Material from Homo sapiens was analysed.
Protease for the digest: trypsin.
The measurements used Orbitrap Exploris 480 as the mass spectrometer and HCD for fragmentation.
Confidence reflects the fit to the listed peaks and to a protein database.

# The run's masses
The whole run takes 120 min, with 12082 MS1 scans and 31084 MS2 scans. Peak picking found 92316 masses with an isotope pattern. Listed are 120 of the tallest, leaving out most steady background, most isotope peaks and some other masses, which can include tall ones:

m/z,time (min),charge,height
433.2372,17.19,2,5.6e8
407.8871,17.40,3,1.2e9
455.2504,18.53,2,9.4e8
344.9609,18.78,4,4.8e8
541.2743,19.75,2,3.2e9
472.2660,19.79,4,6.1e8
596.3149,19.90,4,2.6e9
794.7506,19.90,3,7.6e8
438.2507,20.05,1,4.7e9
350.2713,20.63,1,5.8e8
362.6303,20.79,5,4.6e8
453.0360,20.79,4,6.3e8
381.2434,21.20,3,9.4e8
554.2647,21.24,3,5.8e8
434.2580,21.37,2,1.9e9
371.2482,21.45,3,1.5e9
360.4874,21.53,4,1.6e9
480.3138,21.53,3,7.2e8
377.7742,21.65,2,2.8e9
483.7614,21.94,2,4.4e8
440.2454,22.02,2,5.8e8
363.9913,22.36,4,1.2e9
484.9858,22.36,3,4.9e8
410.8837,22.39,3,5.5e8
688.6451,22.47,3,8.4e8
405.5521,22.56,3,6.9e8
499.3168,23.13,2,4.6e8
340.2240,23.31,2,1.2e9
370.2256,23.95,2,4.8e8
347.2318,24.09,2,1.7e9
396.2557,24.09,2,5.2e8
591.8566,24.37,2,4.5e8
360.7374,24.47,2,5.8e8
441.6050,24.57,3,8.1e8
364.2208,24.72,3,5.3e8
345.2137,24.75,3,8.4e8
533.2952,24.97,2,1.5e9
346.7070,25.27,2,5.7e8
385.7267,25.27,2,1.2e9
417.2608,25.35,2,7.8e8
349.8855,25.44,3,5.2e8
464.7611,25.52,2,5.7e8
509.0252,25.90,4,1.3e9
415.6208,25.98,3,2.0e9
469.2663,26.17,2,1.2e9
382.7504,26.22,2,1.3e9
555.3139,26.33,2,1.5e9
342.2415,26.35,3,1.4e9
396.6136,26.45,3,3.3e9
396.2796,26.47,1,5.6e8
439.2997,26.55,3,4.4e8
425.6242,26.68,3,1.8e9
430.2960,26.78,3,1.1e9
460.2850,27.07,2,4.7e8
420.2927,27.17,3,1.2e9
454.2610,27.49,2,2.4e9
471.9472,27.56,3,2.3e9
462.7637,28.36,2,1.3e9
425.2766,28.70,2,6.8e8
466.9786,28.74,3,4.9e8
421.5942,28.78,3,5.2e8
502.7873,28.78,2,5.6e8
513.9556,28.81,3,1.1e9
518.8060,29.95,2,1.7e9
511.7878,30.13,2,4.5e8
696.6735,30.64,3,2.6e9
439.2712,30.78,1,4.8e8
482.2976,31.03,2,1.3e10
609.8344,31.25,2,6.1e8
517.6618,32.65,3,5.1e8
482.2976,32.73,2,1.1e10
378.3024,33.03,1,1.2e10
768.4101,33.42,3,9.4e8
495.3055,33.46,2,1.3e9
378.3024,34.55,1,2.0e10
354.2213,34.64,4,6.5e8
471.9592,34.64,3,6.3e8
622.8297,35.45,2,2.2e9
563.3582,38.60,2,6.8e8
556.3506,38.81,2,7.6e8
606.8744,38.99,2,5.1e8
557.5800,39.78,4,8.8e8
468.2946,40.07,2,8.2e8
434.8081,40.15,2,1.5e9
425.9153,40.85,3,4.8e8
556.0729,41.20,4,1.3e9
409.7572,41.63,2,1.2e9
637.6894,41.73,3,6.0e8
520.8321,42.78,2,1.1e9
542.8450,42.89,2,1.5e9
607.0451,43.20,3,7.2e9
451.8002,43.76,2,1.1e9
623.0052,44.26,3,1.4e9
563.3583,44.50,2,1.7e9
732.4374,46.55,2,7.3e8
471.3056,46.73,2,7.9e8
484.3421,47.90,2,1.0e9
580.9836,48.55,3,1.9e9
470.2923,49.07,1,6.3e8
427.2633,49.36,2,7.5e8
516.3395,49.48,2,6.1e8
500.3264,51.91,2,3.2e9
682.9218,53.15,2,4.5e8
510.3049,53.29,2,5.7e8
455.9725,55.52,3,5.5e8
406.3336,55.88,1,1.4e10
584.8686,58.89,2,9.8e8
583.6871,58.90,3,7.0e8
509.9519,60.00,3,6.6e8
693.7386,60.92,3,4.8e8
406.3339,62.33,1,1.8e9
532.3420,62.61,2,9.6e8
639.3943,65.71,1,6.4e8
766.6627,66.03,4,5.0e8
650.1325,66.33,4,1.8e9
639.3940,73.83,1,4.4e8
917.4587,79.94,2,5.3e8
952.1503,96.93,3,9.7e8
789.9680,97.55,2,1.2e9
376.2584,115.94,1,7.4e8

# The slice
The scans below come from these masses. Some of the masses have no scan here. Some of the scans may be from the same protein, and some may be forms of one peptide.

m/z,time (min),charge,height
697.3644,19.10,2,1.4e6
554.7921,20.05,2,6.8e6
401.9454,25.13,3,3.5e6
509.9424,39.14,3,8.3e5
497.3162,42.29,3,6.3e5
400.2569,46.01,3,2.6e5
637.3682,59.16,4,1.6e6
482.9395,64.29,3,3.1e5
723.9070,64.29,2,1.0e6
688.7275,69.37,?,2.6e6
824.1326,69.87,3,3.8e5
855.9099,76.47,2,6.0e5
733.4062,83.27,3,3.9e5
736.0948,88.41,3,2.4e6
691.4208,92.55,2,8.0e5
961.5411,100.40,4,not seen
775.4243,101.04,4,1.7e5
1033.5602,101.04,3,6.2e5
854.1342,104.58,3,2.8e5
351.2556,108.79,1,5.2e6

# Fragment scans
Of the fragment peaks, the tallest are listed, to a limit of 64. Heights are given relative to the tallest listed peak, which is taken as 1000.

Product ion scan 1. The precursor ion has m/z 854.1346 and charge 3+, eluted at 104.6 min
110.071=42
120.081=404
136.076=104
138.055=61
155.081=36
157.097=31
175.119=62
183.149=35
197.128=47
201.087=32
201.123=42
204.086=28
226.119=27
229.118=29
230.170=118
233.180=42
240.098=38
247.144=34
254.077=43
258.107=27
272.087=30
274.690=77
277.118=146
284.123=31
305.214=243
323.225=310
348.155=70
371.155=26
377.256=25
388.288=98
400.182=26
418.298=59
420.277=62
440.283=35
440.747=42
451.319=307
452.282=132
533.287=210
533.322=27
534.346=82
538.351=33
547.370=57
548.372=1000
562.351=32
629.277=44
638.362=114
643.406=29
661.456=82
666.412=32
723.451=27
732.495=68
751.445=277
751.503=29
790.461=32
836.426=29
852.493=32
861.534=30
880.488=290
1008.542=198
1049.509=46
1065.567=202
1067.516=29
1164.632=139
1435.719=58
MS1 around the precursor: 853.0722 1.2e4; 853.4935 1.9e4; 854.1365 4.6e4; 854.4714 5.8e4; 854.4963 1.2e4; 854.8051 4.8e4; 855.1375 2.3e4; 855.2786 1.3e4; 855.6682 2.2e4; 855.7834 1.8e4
Putative IDs:
1. [TMTpro]-FWLEQGVDSSVFEALPK[TMTpro] 99%
Source protein: Out at first protein homolog (OAF, Q86UD1)
Ion assignments:
110.071=42 unassigned
120.081=404 imm. F
136.076=104 unassigned
138.055=61 unassigned
155.081=36 unassigned
157.097=31 internal-GV
175.119=62 unassigned
183.149=35 unassigned
197.128=47 unassigned
201.087=32 internal-EA
201.123=42 unassigned
204.086=28 unassigned
226.119=27 unassigned
229.118=29 unassigned
230.170=118 unassigned
233.180=42 unassigned
240.098=38 internal-EQ-18
247.144=34 internal-VF
254.077=43 unassigned
258.107=27 internal-EQ
272.087=30 unassigned
274.690=77 y2^2
277.118=146 internal-FE
284.123=31 unassigned
305.214=243 whole tag
323.225=310 unassigned
348.155=70 internal-FEA
371.155=26 unassigned
377.256=25 unassigned
388.288=98 unassigned
400.182=26 internal-QGVD
418.298=59 unassigned
420.277=62 unassigned
440.283=35 unassigned
440.747=42 unassigned
451.319=307 y1
452.282=132 b1
533.287=210 unassigned
533.322=27 unassigned
534.346=82 unassigned
538.351=33 unassigned
547.370=57 unassigned
548.372=1000 y2
562.351=32 unassigned
629.277=44 unassigned
638.362=114 b2
643.406=29 unassigned
661.456=82 y3
666.412=32 unassigned
723.451=27 a3
732.495=68 y4
751.445=277 b3
751.503=29 unassigned
790.461=32 unassigned
836.426=29 unassigned
852.493=32 a4
861.534=30 y5
880.488=290 b4
1008.542=198 b5
1049.509=46 unassigned
1065.567=202 b6
1067.516=29 unassigned
1164.632=139 b7
1435.719=58 b10-18

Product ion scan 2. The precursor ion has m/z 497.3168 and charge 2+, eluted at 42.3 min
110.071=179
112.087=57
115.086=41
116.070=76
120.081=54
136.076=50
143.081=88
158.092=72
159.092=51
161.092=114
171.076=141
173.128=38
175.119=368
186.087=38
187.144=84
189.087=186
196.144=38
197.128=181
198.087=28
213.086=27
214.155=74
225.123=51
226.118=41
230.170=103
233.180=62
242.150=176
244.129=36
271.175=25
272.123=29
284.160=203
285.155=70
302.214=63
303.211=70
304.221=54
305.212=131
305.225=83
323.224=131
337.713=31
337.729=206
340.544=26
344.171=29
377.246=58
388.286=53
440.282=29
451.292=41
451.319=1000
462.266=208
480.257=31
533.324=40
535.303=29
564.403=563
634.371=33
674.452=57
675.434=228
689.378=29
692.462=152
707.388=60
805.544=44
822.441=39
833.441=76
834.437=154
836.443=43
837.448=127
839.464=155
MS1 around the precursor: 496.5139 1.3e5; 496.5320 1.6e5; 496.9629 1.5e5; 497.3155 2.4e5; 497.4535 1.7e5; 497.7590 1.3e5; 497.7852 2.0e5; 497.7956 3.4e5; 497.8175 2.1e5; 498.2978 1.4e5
Putative IDs: none found

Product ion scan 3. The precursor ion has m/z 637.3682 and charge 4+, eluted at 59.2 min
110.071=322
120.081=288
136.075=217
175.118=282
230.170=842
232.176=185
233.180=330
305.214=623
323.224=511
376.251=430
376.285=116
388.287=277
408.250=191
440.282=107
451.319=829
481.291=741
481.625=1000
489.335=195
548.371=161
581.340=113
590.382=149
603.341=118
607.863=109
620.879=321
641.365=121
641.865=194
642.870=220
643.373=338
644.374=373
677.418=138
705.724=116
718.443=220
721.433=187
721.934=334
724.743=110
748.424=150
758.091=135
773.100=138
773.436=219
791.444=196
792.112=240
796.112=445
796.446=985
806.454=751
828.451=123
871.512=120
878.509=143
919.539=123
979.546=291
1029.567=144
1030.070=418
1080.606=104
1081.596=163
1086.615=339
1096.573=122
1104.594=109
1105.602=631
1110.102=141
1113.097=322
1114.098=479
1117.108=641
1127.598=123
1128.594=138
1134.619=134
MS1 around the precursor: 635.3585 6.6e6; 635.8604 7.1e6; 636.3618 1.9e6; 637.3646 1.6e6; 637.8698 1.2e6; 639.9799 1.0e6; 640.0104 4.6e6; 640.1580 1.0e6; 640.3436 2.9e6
Putative IDs:
1. [TMTpro]-ALTSELAN[Deamidated]ARDESK[TMTpro]K[TMTpro] 98%
Source protein: Moesin (MSN, P26038)
Ion assignments:
110.071=322 unassigned
120.081=288 unassigned
136.075=217 unassigned
175.118=282 unassigned
230.170=842 unassigned
232.176=185 unassigned
233.180=330 unassigned
305.214=623 whole tag
323.224=511 unassigned
376.251=430 b1
376.285=116 unassigned
388.287=277 unassigned
408.250=191 unassigned
440.282=107 unassigned
451.319=829 y1
481.291=741 y7^3
481.625=1000 y7^3 13C
489.335=195 b2
548.371=161 unassigned
581.340=113 unassigned
590.382=149 b3
603.341=118 unassigned
607.863=109 y5^2
620.879=321 unassigned
641.365=121 unassigned
641.865=194 unassigned
642.870=220 unassigned
643.373=338 unassigned
644.374=373 unassigned
677.418=138 b4
705.724=116 unassigned
718.443=220 unassigned
721.433=187 y7^2
721.934=334 unassigned
724.743=110 unassigned
748.424=150 unassigned
758.091=135 unassigned
773.100=138 unassigned
773.436=219 unassigned
791.444=196 unassigned
792.112=240 unassigned
796.112=445 unassigned
796.446=985 unassigned
806.454=751 b5
828.451=123 unassigned
871.512=120 unassigned
878.509=143 unassigned
919.539=123 b6
979.546=291 unassigned
1029.567=144 y13^2
1030.070=418 unassigned
1080.606=104 unassigned
1081.596=163 unassigned
1086.615=339 unassigned
1096.573=122 unassigned
1104.594=109 unassigned
1105.602=631 b8
1110.102=141 unassigned
1113.097=322 unassigned
1114.098=479 unassigned
1117.108=641 unassigned
1127.598=123 unassigned
1128.594=138 unassigned
1134.619=134 unassigned

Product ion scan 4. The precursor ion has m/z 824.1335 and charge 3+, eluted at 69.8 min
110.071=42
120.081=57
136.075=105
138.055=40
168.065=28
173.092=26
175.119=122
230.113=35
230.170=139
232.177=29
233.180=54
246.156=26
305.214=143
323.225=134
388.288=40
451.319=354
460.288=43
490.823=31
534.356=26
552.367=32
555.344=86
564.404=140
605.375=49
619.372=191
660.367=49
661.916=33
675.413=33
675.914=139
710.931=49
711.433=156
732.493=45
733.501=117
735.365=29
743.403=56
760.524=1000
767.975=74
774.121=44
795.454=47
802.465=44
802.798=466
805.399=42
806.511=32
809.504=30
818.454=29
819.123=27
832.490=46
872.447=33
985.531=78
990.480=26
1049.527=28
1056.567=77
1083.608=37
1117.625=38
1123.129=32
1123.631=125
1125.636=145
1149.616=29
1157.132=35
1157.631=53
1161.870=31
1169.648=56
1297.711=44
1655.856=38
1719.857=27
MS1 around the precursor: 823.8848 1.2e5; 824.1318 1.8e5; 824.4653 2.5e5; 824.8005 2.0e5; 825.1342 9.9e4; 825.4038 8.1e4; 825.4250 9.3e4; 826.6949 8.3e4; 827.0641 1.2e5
Putative IDs:
1. [TMTpro]-K[TMTpro]TQE[Methyl]QLALEM[Oxidation]AELTAR 60%
Source protein: Moesin (MSN, P26038), if the peptide is right
Ion assignments:
110.071=42 unassigned
120.081=57 unassigned
136.075=105 unassigned
138.055=40 unassigned
168.065=28 unassigned
173.092=26 unassigned
175.119=122 y1
230.113=35 unassigned
230.170=139 unassigned
232.177=29 unassigned
233.180=54 unassigned
246.156=26 y2
305.214=143 whole tag
323.225=134 unassigned
388.288=40 unassigned
451.319=354 unassigned
460.288=43 y4
490.823=31 unassigned
534.356=26 unassigned
552.367=32 unassigned
555.344=86 b4^2
564.404=140 unassigned
605.375=49 unassigned
619.372=191 b5^2
660.367=49 y6
661.916=33 unassigned
675.413=33 unassigned
675.914=139 b6^2
710.931=49 unassigned
711.433=156 b7^2
732.493=45 unassigned
733.501=117 unassigned
735.365=29 unassigned
743.403=56 y7-64
760.524=1000 unassigned
767.975=74 b8^2
774.121=44 unassigned
795.454=47 unassigned
802.465=44 unassigned
802.798=466 prec-64^3
805.399=42 unassigned
806.511=32 unassigned
809.504=30 unassigned
818.454=29 prec-17^3
819.123=27 unassigned
832.490=46 b9^2
872.447=33 y8-64
985.531=78 y9-64
990.480=26 unassigned
1049.527=28 y9
1056.567=77 y10-64
1083.608=37 unassigned
1117.625=38 unassigned
1123.129=32 unassigned
1123.631=125 unassigned
1125.636=145 unassigned
1149.616=29 unassigned
1157.132=35 unassigned
1157.631=53 unassigned
1161.870=31 unassigned
1169.648=56 y11-64
1297.711=44 y12-64
1655.856=38 unassigned
1719.857=27 unassigned

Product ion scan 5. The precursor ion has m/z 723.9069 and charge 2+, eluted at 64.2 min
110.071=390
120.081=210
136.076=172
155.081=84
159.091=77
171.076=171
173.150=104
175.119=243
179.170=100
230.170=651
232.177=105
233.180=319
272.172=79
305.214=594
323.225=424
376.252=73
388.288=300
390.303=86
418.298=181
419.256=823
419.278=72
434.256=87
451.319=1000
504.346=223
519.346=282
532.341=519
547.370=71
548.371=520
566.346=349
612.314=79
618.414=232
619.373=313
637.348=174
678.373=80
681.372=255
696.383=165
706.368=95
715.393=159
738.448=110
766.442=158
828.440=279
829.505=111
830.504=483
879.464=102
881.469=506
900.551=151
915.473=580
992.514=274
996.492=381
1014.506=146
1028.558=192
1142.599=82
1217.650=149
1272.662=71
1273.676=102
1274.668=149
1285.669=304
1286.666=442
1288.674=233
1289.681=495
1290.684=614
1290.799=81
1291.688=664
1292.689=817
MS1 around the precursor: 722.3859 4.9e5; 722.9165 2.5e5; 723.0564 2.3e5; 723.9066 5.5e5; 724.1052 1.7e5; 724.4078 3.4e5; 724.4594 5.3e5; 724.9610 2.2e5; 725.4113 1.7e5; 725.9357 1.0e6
Putative IDs:
1. [TMTpro]-NISFN[Deamidated]DK[TMTpro] 99%
Source protein: Moesin (MSN, P26038) (or a close relative)
Ion assignments:
110.071=390 unassigned
120.081=210 imm. F
136.076=172 unassigned
155.081=84 unassigned
159.091=77 unassigned
171.076=171 unassigned
173.150=104 unassigned
175.119=243 unassigned
179.170=100 unassigned
230.170=651 unassigned
232.177=105 unassigned
233.180=319 unassigned
272.172=79 unassigned
305.214=594 whole tag
323.225=424 unassigned
376.252=73 unassigned
388.288=300 unassigned
390.303=86 unassigned
418.298=181 unassigned
419.256=823 b1
419.278=72 unassigned
434.256=87 unassigned
451.319=1000 y1
504.346=223 a2
519.346=282 unassigned
532.341=519 b2
547.370=71 unassigned
548.371=520 unassigned
566.346=349 y2
612.314=79 unassigned
618.414=232 unassigned
619.373=313 b3
637.348=174 unassigned
678.373=80 unassigned
681.372=255 y3
696.383=165 unassigned
706.368=95 unassigned
715.393=159 prec-17^2
738.448=110 a4
766.442=158 b4
828.440=279 y4
829.505=111 unassigned
830.504=483 unassigned
879.464=102 unassigned
881.469=506 b5
900.551=151 unassigned
915.473=580 y5
992.514=274 unassigned
996.492=381 b6
1014.506=146 unassigned
1028.558=192 y6
1142.599=82 unassigned
1217.650=149 unassigned
1272.662=71 unassigned
1273.676=102 unassigned
1274.668=149 unassigned
1285.669=304 unassigned
1286.666=442 unassigned
1288.674=233 unassigned
1289.681=495 unassigned
1290.684=614 unassigned
1290.799=81 unassigned
1291.688=664 unassigned
1292.689=817 unassigned

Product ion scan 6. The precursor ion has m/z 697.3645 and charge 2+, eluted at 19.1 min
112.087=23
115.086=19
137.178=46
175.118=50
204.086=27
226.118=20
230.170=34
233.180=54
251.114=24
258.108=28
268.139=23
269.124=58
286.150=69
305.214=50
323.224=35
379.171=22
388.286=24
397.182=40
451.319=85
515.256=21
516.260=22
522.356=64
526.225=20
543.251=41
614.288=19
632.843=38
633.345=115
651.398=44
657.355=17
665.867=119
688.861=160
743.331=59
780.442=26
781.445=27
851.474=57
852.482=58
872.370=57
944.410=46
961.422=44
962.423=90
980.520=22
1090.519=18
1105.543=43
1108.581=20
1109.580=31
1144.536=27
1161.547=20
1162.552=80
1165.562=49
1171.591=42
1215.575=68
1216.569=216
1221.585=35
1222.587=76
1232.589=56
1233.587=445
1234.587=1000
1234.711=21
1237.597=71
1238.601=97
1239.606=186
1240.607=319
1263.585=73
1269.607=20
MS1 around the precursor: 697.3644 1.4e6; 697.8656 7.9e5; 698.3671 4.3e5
Putative IDs:
1. ERQEAEEAK[TMTpro] 99%
Source protein: Moesin (MSN, P26038)
Ion assignments:
112.087=23 imm. R-17
115.086=19 unassigned
137.178=46 unassigned
175.118=50 unassigned
204.086=27 unassigned
226.118=20 unassigned
230.170=34 unassigned
233.180=54 unassigned
251.114=24 unassigned
258.108=28 unassigned
268.139=23 b2-18
269.124=58 b2-17
286.150=69 b2
305.214=50 whole tag
323.224=35 unassigned
379.171=22 unassigned
388.286=24 unassigned
397.182=40 b3-17
451.319=85 y1
515.256=21 a4
516.260=22 unassigned
522.356=64 y2
526.225=20 b4-17
543.251=41 b4
614.288=19 b5
632.843=38 y8^2
633.345=115 unassigned
651.398=44 y3
657.355=17 unassigned
665.867=119 unassigned
688.861=160 unassigned
743.331=59 b6
780.442=26 y4
781.445=27 unassigned
851.474=57 y5
852.482=58 y5 13C
872.370=57 b7
944.410=46 unassigned
961.422=44 unassigned
962.423=90 unassigned
980.520=22 y6
1090.519=18 unassigned
1105.543=43 unassigned
1108.581=20 y7
1109.580=31 unassigned
1144.536=27 unassigned
1161.547=20 unassigned
1162.552=80 unassigned
1165.562=49 unassigned
1171.591=42 unassigned
1215.575=68 unassigned
1216.569=216 unassigned
1221.585=35 unassigned
1222.587=76 unassigned
1232.589=56 unassigned
1233.587=445 unassigned
1234.587=1000 unassigned
1234.711=21 unassigned
1237.597=71 unassigned
1238.601=97 unassigned
1239.606=186 unassigned
1240.607=319 unassigned
1263.585=73 unassigned
1269.607=20 unassigned

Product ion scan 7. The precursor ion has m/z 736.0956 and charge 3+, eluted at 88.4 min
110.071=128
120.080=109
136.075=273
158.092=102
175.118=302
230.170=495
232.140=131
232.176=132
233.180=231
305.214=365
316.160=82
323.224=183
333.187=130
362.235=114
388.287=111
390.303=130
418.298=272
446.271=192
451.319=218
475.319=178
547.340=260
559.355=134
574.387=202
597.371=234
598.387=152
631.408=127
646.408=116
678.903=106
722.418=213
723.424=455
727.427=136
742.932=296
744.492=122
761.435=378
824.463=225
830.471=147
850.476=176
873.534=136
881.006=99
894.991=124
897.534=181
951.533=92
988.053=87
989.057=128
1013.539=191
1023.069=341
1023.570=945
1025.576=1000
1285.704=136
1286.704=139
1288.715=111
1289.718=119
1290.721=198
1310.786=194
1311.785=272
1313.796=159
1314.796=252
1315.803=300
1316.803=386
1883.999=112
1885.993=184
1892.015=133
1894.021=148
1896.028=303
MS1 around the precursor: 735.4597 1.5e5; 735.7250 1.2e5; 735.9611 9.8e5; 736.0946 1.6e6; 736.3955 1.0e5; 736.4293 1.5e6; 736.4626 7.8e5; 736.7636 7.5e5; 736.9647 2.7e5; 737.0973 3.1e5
Putative IDs:
1. [TMTpro]-LEVN[Deamidated]K[TMTpro]YQYLLTGR 99%
Source protein: Metalloproteinase inhibitor 3 (TIMP3, P35625)
Ion assignments:
110.071=128 unassigned
120.080=109 unassigned
136.075=273 imm. Y
158.092=102 y1-17
175.118=302 y1
230.170=495 unassigned
232.140=131 y2
232.176=132 unassigned
233.180=231 unassigned
305.214=365 whole tag
316.160=82 y3-17
323.224=183 unassigned
333.187=130 y3
362.235=114 unassigned
388.287=111 unassigned
390.303=130 a1
418.298=272 b1
446.271=192 y4
451.319=218 unassigned
475.319=178 unassigned
547.340=260 b2
559.355=134 y5
574.387=202 unassigned
597.371=234 b5^2
598.387=152 unassigned
631.408=127 unassigned
646.408=116 b3
678.903=106 b6^2
722.418=213 y6
723.424=455 y9^2
727.427=136 unassigned
742.932=296 b7^2
744.492=122 unassigned
761.435=378 b4
824.463=225 b8^2
830.471=147 y11^2
850.476=176 y7
873.534=136 unassigned
881.006=99 b9^2
894.991=124 y12^2
897.534=181 unassigned
951.533=92 unassigned
988.053=87 unassigned
989.057=128 unassigned
1013.539=191 y8
1023.069=341 unassigned
1023.570=945 unassigned
1025.576=1000 unassigned
1285.704=136 unassigned
1286.704=139 unassigned
1288.715=111 unassigned
1289.718=119 unassigned
1290.721=198 unassigned
1310.786=194 unassigned
1311.785=272 unassigned
1313.796=159 unassigned
1314.796=252 unassigned
1315.803=300 unassigned
1316.803=386 unassigned
1883.999=112 unassigned
1885.993=184 unassigned
1892.015=133 unassigned
1894.021=148 unassigned
1896.028=303 unassigned

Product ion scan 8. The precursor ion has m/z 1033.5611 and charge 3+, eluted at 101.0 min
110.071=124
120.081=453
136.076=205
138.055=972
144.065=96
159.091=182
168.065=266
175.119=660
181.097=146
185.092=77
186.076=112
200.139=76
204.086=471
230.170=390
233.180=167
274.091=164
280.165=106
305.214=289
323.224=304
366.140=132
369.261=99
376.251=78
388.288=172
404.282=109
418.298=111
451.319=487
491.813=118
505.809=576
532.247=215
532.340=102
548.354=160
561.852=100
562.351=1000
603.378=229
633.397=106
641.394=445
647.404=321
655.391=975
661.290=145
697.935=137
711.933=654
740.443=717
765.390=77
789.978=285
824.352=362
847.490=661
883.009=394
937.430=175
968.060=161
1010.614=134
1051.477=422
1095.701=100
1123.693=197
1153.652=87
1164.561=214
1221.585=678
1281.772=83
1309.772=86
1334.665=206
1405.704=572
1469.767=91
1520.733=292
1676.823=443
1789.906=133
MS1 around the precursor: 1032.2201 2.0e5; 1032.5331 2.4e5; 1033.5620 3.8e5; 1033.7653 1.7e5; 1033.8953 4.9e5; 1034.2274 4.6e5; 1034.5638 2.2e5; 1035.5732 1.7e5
Putative IDs:
1. [TMTpro]-K[TMTpro]GSELWLGVDALGLNIYEQNDR 99%
Source protein: Moesin (MSN, P26038)
Ion assignments:
110.071=124 unassigned
120.081=453 unassigned
136.076=205 imm. Y
138.055=972 unassigned
144.065=96 unassigned
159.091=182 imm. W
168.065=266 unassigned
175.119=660 y1
181.097=146 unassigned
185.092=77 unassigned
186.076=112 unassigned
200.139=76 unassigned
204.086=471 unassigned
230.170=390 unassigned
233.180=167 unassigned
274.091=164 unassigned
280.165=106 unassigned
305.214=289 whole tag
323.224=304 unassigned
366.140=132 unassigned
369.261=99 b1^2
376.251=78 unassigned
388.288=172 unassigned
404.282=109 unassigned
418.298=111 unassigned
451.319=487 unassigned
491.813=118 unassigned
505.809=576 b4^2
532.247=215 y4
532.340=102 unassigned
548.354=160 unassigned
561.852=100 unassigned
562.351=1000 b5^2
603.378=229 unassigned
633.397=106 unassigned
641.394=445 unassigned
647.404=321 unassigned
655.391=975 b6^2
661.290=145 y5
697.935=137 unassigned
711.933=654 b7^2
740.443=717 b8^2
765.390=77 unassigned
789.978=285 b9^2
824.352=362 y6
847.490=661 b10^2
883.009=394 b11^2
937.430=175 y7
968.060=161 b13^2
1010.614=134 b4
1051.477=422 y8
1095.701=100 a5
1123.693=197 b5
1153.652=87 unassigned
1164.561=214 y9
1221.585=678 y10
1281.772=83 a6
1309.772=86 b6
1334.665=206 y11
1405.704=572 y12
1469.767=91 unassigned
1520.733=292 y13
1676.823=443 y15
1789.906=133 y16

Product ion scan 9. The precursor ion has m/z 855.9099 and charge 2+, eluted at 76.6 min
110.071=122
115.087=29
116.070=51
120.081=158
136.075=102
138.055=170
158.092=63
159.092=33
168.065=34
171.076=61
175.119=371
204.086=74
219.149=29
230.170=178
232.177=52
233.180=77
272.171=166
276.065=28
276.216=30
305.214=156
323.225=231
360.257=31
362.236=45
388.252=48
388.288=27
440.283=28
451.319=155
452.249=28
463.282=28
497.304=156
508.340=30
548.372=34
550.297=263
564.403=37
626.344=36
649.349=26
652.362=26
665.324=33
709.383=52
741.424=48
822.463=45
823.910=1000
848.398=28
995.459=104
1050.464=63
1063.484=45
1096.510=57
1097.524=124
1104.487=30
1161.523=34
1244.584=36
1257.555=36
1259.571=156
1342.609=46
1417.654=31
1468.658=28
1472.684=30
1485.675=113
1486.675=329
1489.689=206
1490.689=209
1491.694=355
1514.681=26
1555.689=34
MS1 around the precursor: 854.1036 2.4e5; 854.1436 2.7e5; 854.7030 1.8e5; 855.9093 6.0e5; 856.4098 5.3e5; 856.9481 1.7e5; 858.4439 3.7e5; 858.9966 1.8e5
Putative IDs:
1. [TMTpro]-M[Oxidation]YTGLC[Carbamidomethyl]N[Deamidated]FVER 99%
Source protein: Metalloproteinase inhibitor 3 (TIMP3, P35625)
Ion assignments:
110.071=122 unassigned
115.087=29 unassigned
116.070=51 unassigned
120.081=158 imm. F
136.075=102 imm. Y
138.055=170 unassigned
158.092=63 y1-17
159.092=33 unassigned
168.065=34 unassigned
171.076=61 unassigned
175.119=371 y1
204.086=74 unassigned
219.149=29 unassigned
230.170=178 unassigned
232.177=52 unassigned
233.180=77 unassigned
272.171=166 unassigned
276.065=28 unassigned
276.216=30 unassigned
305.214=156 whole tag
323.225=231 unassigned
360.257=31 unassigned
362.236=45 unassigned
388.252=48 unassigned
388.288=27 unassigned
440.283=28 unassigned
451.319=155 unassigned
452.249=28 b1
463.282=28 unassigned
497.304=156 unassigned
508.340=30 unassigned
548.372=34 unassigned
550.297=263 y4
564.403=37 unassigned
626.344=36 unassigned
649.349=26 unassigned
652.362=26 b3-64
665.324=33 y5
709.383=52 b4-64
741.424=48 unassigned
822.463=45 b5-64
823.910=1000 prec-64^2
848.398=28 unassigned
995.459=104 y8
1050.464=63 unassigned
1063.484=45 unassigned
1096.510=57 y9
1097.524=124 b7-64
1104.487=30 unassigned
1161.523=34 b7
1244.584=36 b8-64
1257.555=36 unassigned
1259.571=156 y10
1342.609=46 unassigned
1417.654=31 unassigned
1468.658=28 unassigned
1472.684=30 unassigned
1485.675=113 unassigned
1486.675=329 unassigned
1489.689=206 unassigned
1490.689=209 unassigned
1491.694=355 unassigned
1514.681=26 unassigned
1555.689=34 unassigned

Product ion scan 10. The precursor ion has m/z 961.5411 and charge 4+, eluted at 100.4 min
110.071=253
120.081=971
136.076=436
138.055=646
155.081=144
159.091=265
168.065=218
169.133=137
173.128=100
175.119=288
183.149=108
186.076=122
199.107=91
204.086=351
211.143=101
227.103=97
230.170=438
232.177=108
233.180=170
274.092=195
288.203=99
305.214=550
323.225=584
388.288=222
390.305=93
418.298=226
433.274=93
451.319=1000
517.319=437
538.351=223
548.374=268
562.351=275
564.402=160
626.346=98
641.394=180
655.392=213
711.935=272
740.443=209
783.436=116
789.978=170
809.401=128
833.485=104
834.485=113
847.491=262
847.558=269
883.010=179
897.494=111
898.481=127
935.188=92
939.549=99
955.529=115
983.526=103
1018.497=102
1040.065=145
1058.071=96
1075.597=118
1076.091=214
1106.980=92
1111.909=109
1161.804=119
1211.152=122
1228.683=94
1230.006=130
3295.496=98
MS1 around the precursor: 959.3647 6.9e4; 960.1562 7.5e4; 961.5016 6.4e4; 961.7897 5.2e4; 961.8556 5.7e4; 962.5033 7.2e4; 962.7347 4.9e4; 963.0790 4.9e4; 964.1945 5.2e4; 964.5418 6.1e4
Against scan 8, this peptide measures about 744.47 Da heavier. Recurring here: scan 8's b5^2, b6^2, b7^2, b8^2, b9^2, b10^2 and b11^2.
Putative IDs:
1. [TMTpro]-K[TMTpro]GSELWLGVDALGLNIYEQN[Deamidated]DRLTPK[TMTpro] 55%
2. [TMTpro]-K[TMTpro]GSELWLGVDALGLN[Deamidated]IYEQNDRLTPK[TMTpro] 20%
3. [TMTpro]-K[TMTpro]GSELWLGVDALGLNIYEQ[Deamidated]NDRLTPK[TMTpro] 10%
Same sequence; the site is what is uncertain.
Source protein: Moesin (MSN, P26038)
Ion assignments for the first candidate:
110.071=253 unassigned
120.081=971 unassigned
136.076=436 imm. Y
138.055=646 unassigned
155.081=144 unassigned
159.091=265 imm. W
168.065=218 unassigned
169.133=137 unassigned
173.128=100 unassigned
175.119=288 unassigned
183.149=108 unassigned
186.076=122 unassigned
199.107=91 unassigned
204.086=351 unassigned
211.143=101 unassigned
227.103=97 unassigned
230.170=438 unassigned
232.177=108 unassigned
233.180=170 unassigned
274.092=195 unassigned
288.203=99 unassigned
305.214=550 whole tag
323.225=584 unassigned
388.288=222 unassigned
390.305=93 unassigned
418.298=226 unassigned
433.274=93 unassigned
451.319=1000 y1
517.319=437 y6^2
538.351=223 unassigned
548.374=268 y2
562.351=275 b5^2
564.402=160 unassigned
626.346=98 unassigned
641.394=180 unassigned
655.392=213 b6^2
711.935=272 b7^2
740.443=209 b8^2
783.436=116 unassigned
789.978=170 b9^2
809.401=128 unassigned
833.485=104 unassigned
834.485=113 unassigned
847.491=262 b10^2
847.558=269 unassigned
883.010=179 b11^2
897.494=111 unassigned
898.481=127 y12^2
935.188=92 unassigned
939.549=99 b12^2
955.529=115 unassigned
983.526=103 y14^2
1018.497=102 unassigned
1040.065=145 y15^2
1058.071=96 unassigned
1075.597=118 y16^2
1076.091=214 y16^2 13C
1106.980=92 unassigned
1111.909=109 unassigned
1161.804=119 unassigned
1211.152=122 y19^2
1228.683=94 unassigned
1230.006=130 unassigned
3295.496=98 unassigned

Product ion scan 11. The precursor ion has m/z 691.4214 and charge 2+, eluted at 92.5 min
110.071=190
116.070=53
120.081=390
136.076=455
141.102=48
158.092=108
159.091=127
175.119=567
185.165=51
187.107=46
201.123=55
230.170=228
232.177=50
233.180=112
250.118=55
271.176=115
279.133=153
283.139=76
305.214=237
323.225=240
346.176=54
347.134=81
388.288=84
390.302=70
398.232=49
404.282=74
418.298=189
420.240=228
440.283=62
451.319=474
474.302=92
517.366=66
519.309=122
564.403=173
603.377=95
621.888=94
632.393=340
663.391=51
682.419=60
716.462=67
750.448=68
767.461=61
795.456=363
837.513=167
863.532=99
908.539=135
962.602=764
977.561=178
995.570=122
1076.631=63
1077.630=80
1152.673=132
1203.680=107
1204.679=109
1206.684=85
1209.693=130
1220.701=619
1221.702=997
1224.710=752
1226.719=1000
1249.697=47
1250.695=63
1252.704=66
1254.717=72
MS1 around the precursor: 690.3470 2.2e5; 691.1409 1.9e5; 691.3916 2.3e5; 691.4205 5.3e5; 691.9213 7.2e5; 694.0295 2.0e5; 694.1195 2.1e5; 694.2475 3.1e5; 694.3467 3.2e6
Putative IDs:
1. [TMTpro]-DVLYLSVIR 99%
Source protein: Ceramide transfer protein (CERT1, Q9Y5P4)
Ion assignments:
110.071=190 unassigned
116.070=53 unassigned
120.081=390 unassigned
136.076=455 imm. Y
141.102=48 unassigned
158.092=108 y1-17
159.091=127 unassigned
175.119=567 y1
185.165=51 unassigned
187.107=46 unassigned
201.123=55 unassigned
230.170=228 unassigned
232.177=50 unassigned
233.180=112 unassigned
250.118=55 unassigned
271.176=115 y2-17
279.133=153 unassigned
283.139=76 unassigned
305.214=237 whole tag
323.225=240 unassigned
346.176=54 unassigned
347.134=81 unassigned
388.288=84 unassigned
390.302=70 unassigned
398.232=49 unassigned
404.282=74 unassigned
418.298=189 unassigned
420.240=228 b1
440.283=62 unassigned
451.319=474 unassigned
474.302=92 y4
517.366=66 unassigned
519.309=122 b2
564.403=173 unassigned
603.377=95 unassigned
621.888=94 unassigned
632.393=340 b3
663.391=51 unassigned
682.419=60 prec-18^2
716.462=67 unassigned
750.448=68 y6
767.461=61 a4
795.456=363 b4
837.513=167 unassigned
863.532=99 y7
908.539=135 b5
962.602=764 y8
977.561=178 b6-18
995.570=122 b6
1076.631=63 b7-18
1077.630=80 b7-18 13C
1152.673=132 unassigned
1203.680=107 unassigned
1204.679=109 unassigned
1206.684=85 unassigned
1209.693=130 unassigned
1220.701=619 unassigned
1221.702=997 unassigned
1224.710=752 unassigned
1226.719=1000 unassigned
1249.697=47 unassigned
1250.695=63 unassigned
1252.704=66 unassigned
1254.717=72 unassigned

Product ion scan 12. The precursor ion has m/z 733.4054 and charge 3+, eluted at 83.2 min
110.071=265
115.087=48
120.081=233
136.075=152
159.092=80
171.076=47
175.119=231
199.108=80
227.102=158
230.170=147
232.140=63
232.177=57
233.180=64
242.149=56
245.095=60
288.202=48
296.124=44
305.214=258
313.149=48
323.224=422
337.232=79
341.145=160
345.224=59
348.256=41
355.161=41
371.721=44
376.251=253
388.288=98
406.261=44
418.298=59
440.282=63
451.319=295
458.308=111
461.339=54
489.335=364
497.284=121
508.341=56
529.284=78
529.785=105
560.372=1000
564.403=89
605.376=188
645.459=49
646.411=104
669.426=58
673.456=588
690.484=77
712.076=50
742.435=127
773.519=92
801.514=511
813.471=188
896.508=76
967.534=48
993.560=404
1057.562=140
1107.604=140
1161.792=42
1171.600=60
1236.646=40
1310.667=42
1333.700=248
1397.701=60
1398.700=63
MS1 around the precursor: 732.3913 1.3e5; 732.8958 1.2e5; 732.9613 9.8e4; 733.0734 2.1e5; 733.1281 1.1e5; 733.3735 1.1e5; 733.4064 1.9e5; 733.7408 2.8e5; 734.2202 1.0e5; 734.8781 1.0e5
Putative IDs:
1. [TMTpro]-AIALQPENPM[Oxidation]AHFLLGR 99%
Source protein: Regulator of microtubule dynamics protein 3 (RMDN3, Q96TC7)
Ion assignments:
110.071=265 imm. H
115.087=48 unassigned
120.081=233 imm. F
136.075=152 unassigned
159.092=80 unassigned
171.076=47 unassigned
175.119=231 y1
199.108=80 internal-PE-28
227.102=158 internal-PE
230.170=147 unassigned
232.140=63 y2
232.177=57 unassigned
233.180=64 unassigned
242.149=56 internal-LQ
245.095=60 internal-PM[Oxidation]
288.202=48 unassigned
296.124=44 unassigned
305.214=258 whole tag
313.149=48 unassigned
323.224=422 unassigned
337.232=79 unassigned
341.145=160 internal-PEN
345.224=59 y3
348.256=41 a1
355.161=41 internal-QPE
371.721=44 y6^2
376.251=253 b1
388.288=98 unassigned
406.261=44 unassigned
418.298=59 unassigned
440.282=63 unassigned
451.319=295 unassigned
458.308=111 y4
461.339=54 a2
489.335=364 b2
497.284=121 y9-64^2
508.341=56 unassigned
529.284=78 y9^2
529.785=105 unassigned
560.372=1000 b3
564.403=89 unassigned
605.376=188 y5
645.459=49 a4
646.411=104 unassigned
669.426=58 unassigned
673.456=588 b4
690.484=77 unassigned
712.076=50 prec-64^3
742.435=127 y6
773.519=92 a5
801.514=511 b5
813.471=188 y7
896.508=76 y8-64
967.534=48 unassigned
993.560=404 y9-64
1057.562=140 y9
1107.604=140 y10-64
1161.792=42 unassigned
1171.600=60 y10
1236.646=40 y11-64
1310.667=42 unassigned
1333.700=248 y12-64
1397.701=60 y12
1398.700=63 y12 13C

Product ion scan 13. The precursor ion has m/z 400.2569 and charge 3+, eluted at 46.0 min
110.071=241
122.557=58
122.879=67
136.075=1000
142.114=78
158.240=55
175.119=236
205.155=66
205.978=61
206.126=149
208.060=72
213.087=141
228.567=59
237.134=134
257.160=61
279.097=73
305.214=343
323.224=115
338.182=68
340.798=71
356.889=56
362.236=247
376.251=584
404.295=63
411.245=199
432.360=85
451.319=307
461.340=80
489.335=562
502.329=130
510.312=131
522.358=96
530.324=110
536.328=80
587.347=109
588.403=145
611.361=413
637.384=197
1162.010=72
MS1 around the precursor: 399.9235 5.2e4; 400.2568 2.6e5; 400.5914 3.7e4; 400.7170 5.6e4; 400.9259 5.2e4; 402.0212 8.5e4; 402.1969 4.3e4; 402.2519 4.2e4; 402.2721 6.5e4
Putative IDs:
1. [TMTpro]-ALVTVHVR 99%
Source protein: Desmocollin-3 (DSC3, Q14574), a common contaminant
Ion assignments:
110.071=241 imm. H
122.557=58 unassigned
122.879=67 unassigned
136.075=1000 unassigned
142.114=78 unassigned
158.240=55 unassigned
175.119=236 y1
205.155=66 unassigned
205.978=61 unassigned
206.126=149 y3^2
208.060=72 unassigned
213.087=141 unassigned
228.567=59 unassigned
237.134=134 internal-VH
257.160=61 y2-17
279.097=73 unassigned
305.214=343 whole tag
323.224=115 unassigned
338.182=68 internal-TVH
340.798=71 unassigned
356.889=56 unassigned
362.236=247 unassigned
376.251=584 b1
404.295=63 unassigned
411.245=199 y3
432.360=85 unassigned
451.319=307 unassigned
461.340=80 a2
489.335=562 b2
502.329=130 unassigned
510.312=131 y4
522.358=96 unassigned
530.324=110 unassigned
536.328=80 unassigned
587.347=109 unassigned
588.403=145 b3
611.361=413 y5
637.384=197 unassigned
1162.010=72 unassigned

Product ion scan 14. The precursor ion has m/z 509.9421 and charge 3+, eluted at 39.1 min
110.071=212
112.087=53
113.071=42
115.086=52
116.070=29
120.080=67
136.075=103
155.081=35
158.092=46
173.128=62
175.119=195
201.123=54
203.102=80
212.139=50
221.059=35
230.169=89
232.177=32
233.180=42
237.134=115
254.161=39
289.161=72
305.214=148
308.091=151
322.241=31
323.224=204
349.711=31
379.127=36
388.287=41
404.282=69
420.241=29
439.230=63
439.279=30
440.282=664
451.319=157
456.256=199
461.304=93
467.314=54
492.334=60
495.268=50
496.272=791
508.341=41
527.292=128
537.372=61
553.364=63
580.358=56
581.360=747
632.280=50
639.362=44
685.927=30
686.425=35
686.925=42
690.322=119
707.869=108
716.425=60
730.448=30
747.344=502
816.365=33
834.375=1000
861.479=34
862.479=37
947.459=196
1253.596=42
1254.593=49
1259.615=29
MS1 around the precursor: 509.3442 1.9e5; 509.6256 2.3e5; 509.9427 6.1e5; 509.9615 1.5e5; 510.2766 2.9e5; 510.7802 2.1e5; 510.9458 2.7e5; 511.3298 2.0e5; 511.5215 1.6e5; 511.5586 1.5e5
Putative IDs: not identified

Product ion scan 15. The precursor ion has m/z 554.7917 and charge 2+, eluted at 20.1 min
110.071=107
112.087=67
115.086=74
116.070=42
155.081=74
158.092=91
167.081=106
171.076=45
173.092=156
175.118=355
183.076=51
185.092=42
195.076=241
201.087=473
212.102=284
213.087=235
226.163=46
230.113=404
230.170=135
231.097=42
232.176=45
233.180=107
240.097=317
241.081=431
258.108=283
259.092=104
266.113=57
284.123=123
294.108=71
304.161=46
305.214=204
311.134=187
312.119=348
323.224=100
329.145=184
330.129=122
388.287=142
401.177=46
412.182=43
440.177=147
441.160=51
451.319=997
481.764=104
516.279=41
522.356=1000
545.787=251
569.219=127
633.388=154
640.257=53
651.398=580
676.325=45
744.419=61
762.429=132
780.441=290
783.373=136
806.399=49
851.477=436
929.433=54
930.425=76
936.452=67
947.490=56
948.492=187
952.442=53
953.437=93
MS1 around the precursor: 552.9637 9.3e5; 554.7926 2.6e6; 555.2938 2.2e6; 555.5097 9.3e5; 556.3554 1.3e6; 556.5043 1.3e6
Relative to scan 6, this peptide measures about 285.15 Da lighter. The peaks in common include that scan's y1, y2, y3, y4 and y5. Moved by the same mass: that scan's b4 to 258.108 (b2 here), b5 to 329.145 (b3 here).
Putative IDs:
1. QEAEEAK[TMTpro] 99%
Source protein: Moesin (MSN, P26038)
Ion assignments:
110.071=107 unassigned
112.087=67 unassigned
115.086=74 unassigned
116.070=42 unassigned
155.081=74 unassigned
158.092=91 unassigned
167.081=106 unassigned
171.076=45 unassigned
173.092=156 internal-EA-28
175.118=355 unassigned
183.076=51 internal-EA-18
185.092=42 unassigned
195.076=241 unassigned
201.087=473 internal-EA
212.102=284 unassigned
213.087=235 unassigned
226.163=46 unassigned
230.113=404 a2
230.170=135 unassigned
231.097=42 internal-EE-28
232.176=45 unassigned
233.180=107 unassigned
240.097=317 b2-18
241.081=431 b2-17
258.108=283 b2
259.092=104 internal-EE
266.113=57 unassigned
284.123=123 unassigned
294.108=71 unassigned
304.161=46 unassigned
305.214=204 whole tag
311.134=187 b3-18
312.119=348 b3-17
323.224=100 unassigned
329.145=184 b3
330.129=122 internal-EAE
388.287=142 unassigned
401.177=46 unassigned
412.182=43 unassigned
440.177=147 b4-18
441.160=51 b4-17
451.319=997 y1
481.764=104 unassigned
516.279=41 unassigned
522.356=1000 y2
545.787=251 prec-18^2
569.219=127 b5-18
633.388=154 y3-18
640.257=53 b6-18
651.398=580 y3
676.325=45 unassigned
744.419=61 unassigned
762.429=132 y4-18
780.441=290 y4
783.373=136 unassigned
806.399=49 unassigned
851.477=436 y5
929.433=54 unassigned
930.425=76 unassigned
936.452=67 unassigned
947.490=56 unassigned
948.492=187 unassigned
952.442=53 unassigned
953.437=93 unassigned

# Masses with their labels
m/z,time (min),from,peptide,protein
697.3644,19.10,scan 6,ERQEAEEAK[TMTpro],MSN
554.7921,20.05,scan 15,QEAEEAK[TMTpro],MSN
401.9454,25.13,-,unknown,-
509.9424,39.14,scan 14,unknown,-
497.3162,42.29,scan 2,unknown,-
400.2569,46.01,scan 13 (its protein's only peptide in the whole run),[TMTpro]-ALVTVHVR,"DSC3, a contaminant (rests on one peptide)"
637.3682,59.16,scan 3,[TMTpro]-ALTSELAN[Deamidated]ARDESK[TMTpro]K[TMTpro],MSN
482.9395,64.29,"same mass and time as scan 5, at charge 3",[TMTpro]-NISFN[Deamidated]DK[TMTpro],MSN (or a close relative)
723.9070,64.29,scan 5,[TMTpro]-NISFN[Deamidated]DK[TMTpro],MSN (or a close relative)
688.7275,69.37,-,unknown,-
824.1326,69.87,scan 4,[TMTpro]-K[TMTpro]TQE[Methyl]QLALEM[Oxidation]AELTAR (uncertain),"MSN, if the peptide is right"
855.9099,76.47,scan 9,[TMTpro]-M[Oxidation]YTGLC[Carbamidomethyl]N[Deamidated]FVER,TIMP3
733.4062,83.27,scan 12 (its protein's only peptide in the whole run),[TMTpro]-AIALQPENPM[Oxidation]AHFLLGR,RMDN3 (rests on one peptide)
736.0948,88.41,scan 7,[TMTpro]-LEVN[Deamidated]K[TMTpro]YQYLLTGR,TIMP3
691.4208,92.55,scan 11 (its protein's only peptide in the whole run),[TMTpro]-DVLYLSVIR,CERT1 (rests on one peptide)
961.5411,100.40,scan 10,[TMTpro]-K[TMTpro]GSELWLGVDALGLNIYEQN[Deamidated]DRLTPK[TMTpro] (site uncertain),MSN
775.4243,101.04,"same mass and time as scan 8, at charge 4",[TMTpro]-K[TMTpro]GSELWLGVDALGLNIYEQNDR,MSN
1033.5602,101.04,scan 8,[TMTpro]-K[TMTpro]GSELWLGVDALGLNIYEQNDR,MSN
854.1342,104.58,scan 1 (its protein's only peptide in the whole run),[TMTpro]-FWLEQGVDSSVFEALPK[TMTpro],OAF (rests on one peptide)
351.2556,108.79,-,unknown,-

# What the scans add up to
- Scans 3, 5, 6, 8, 10 and 15: 6 peptides of Moesin (MSN, P26038). These scans cover residues 212-237, 247-253, 392-400 and 524-538 of its 577 residues. 1 of the peptides could also come from a close relative. Scan 4 may belong here too.
- Scans 7 and 9: 2 peptides of Metalloproteinase inhibitor 3 (TIMP3, P35625). These scans cover residues 95-107 and 113-123 of its 211 residues.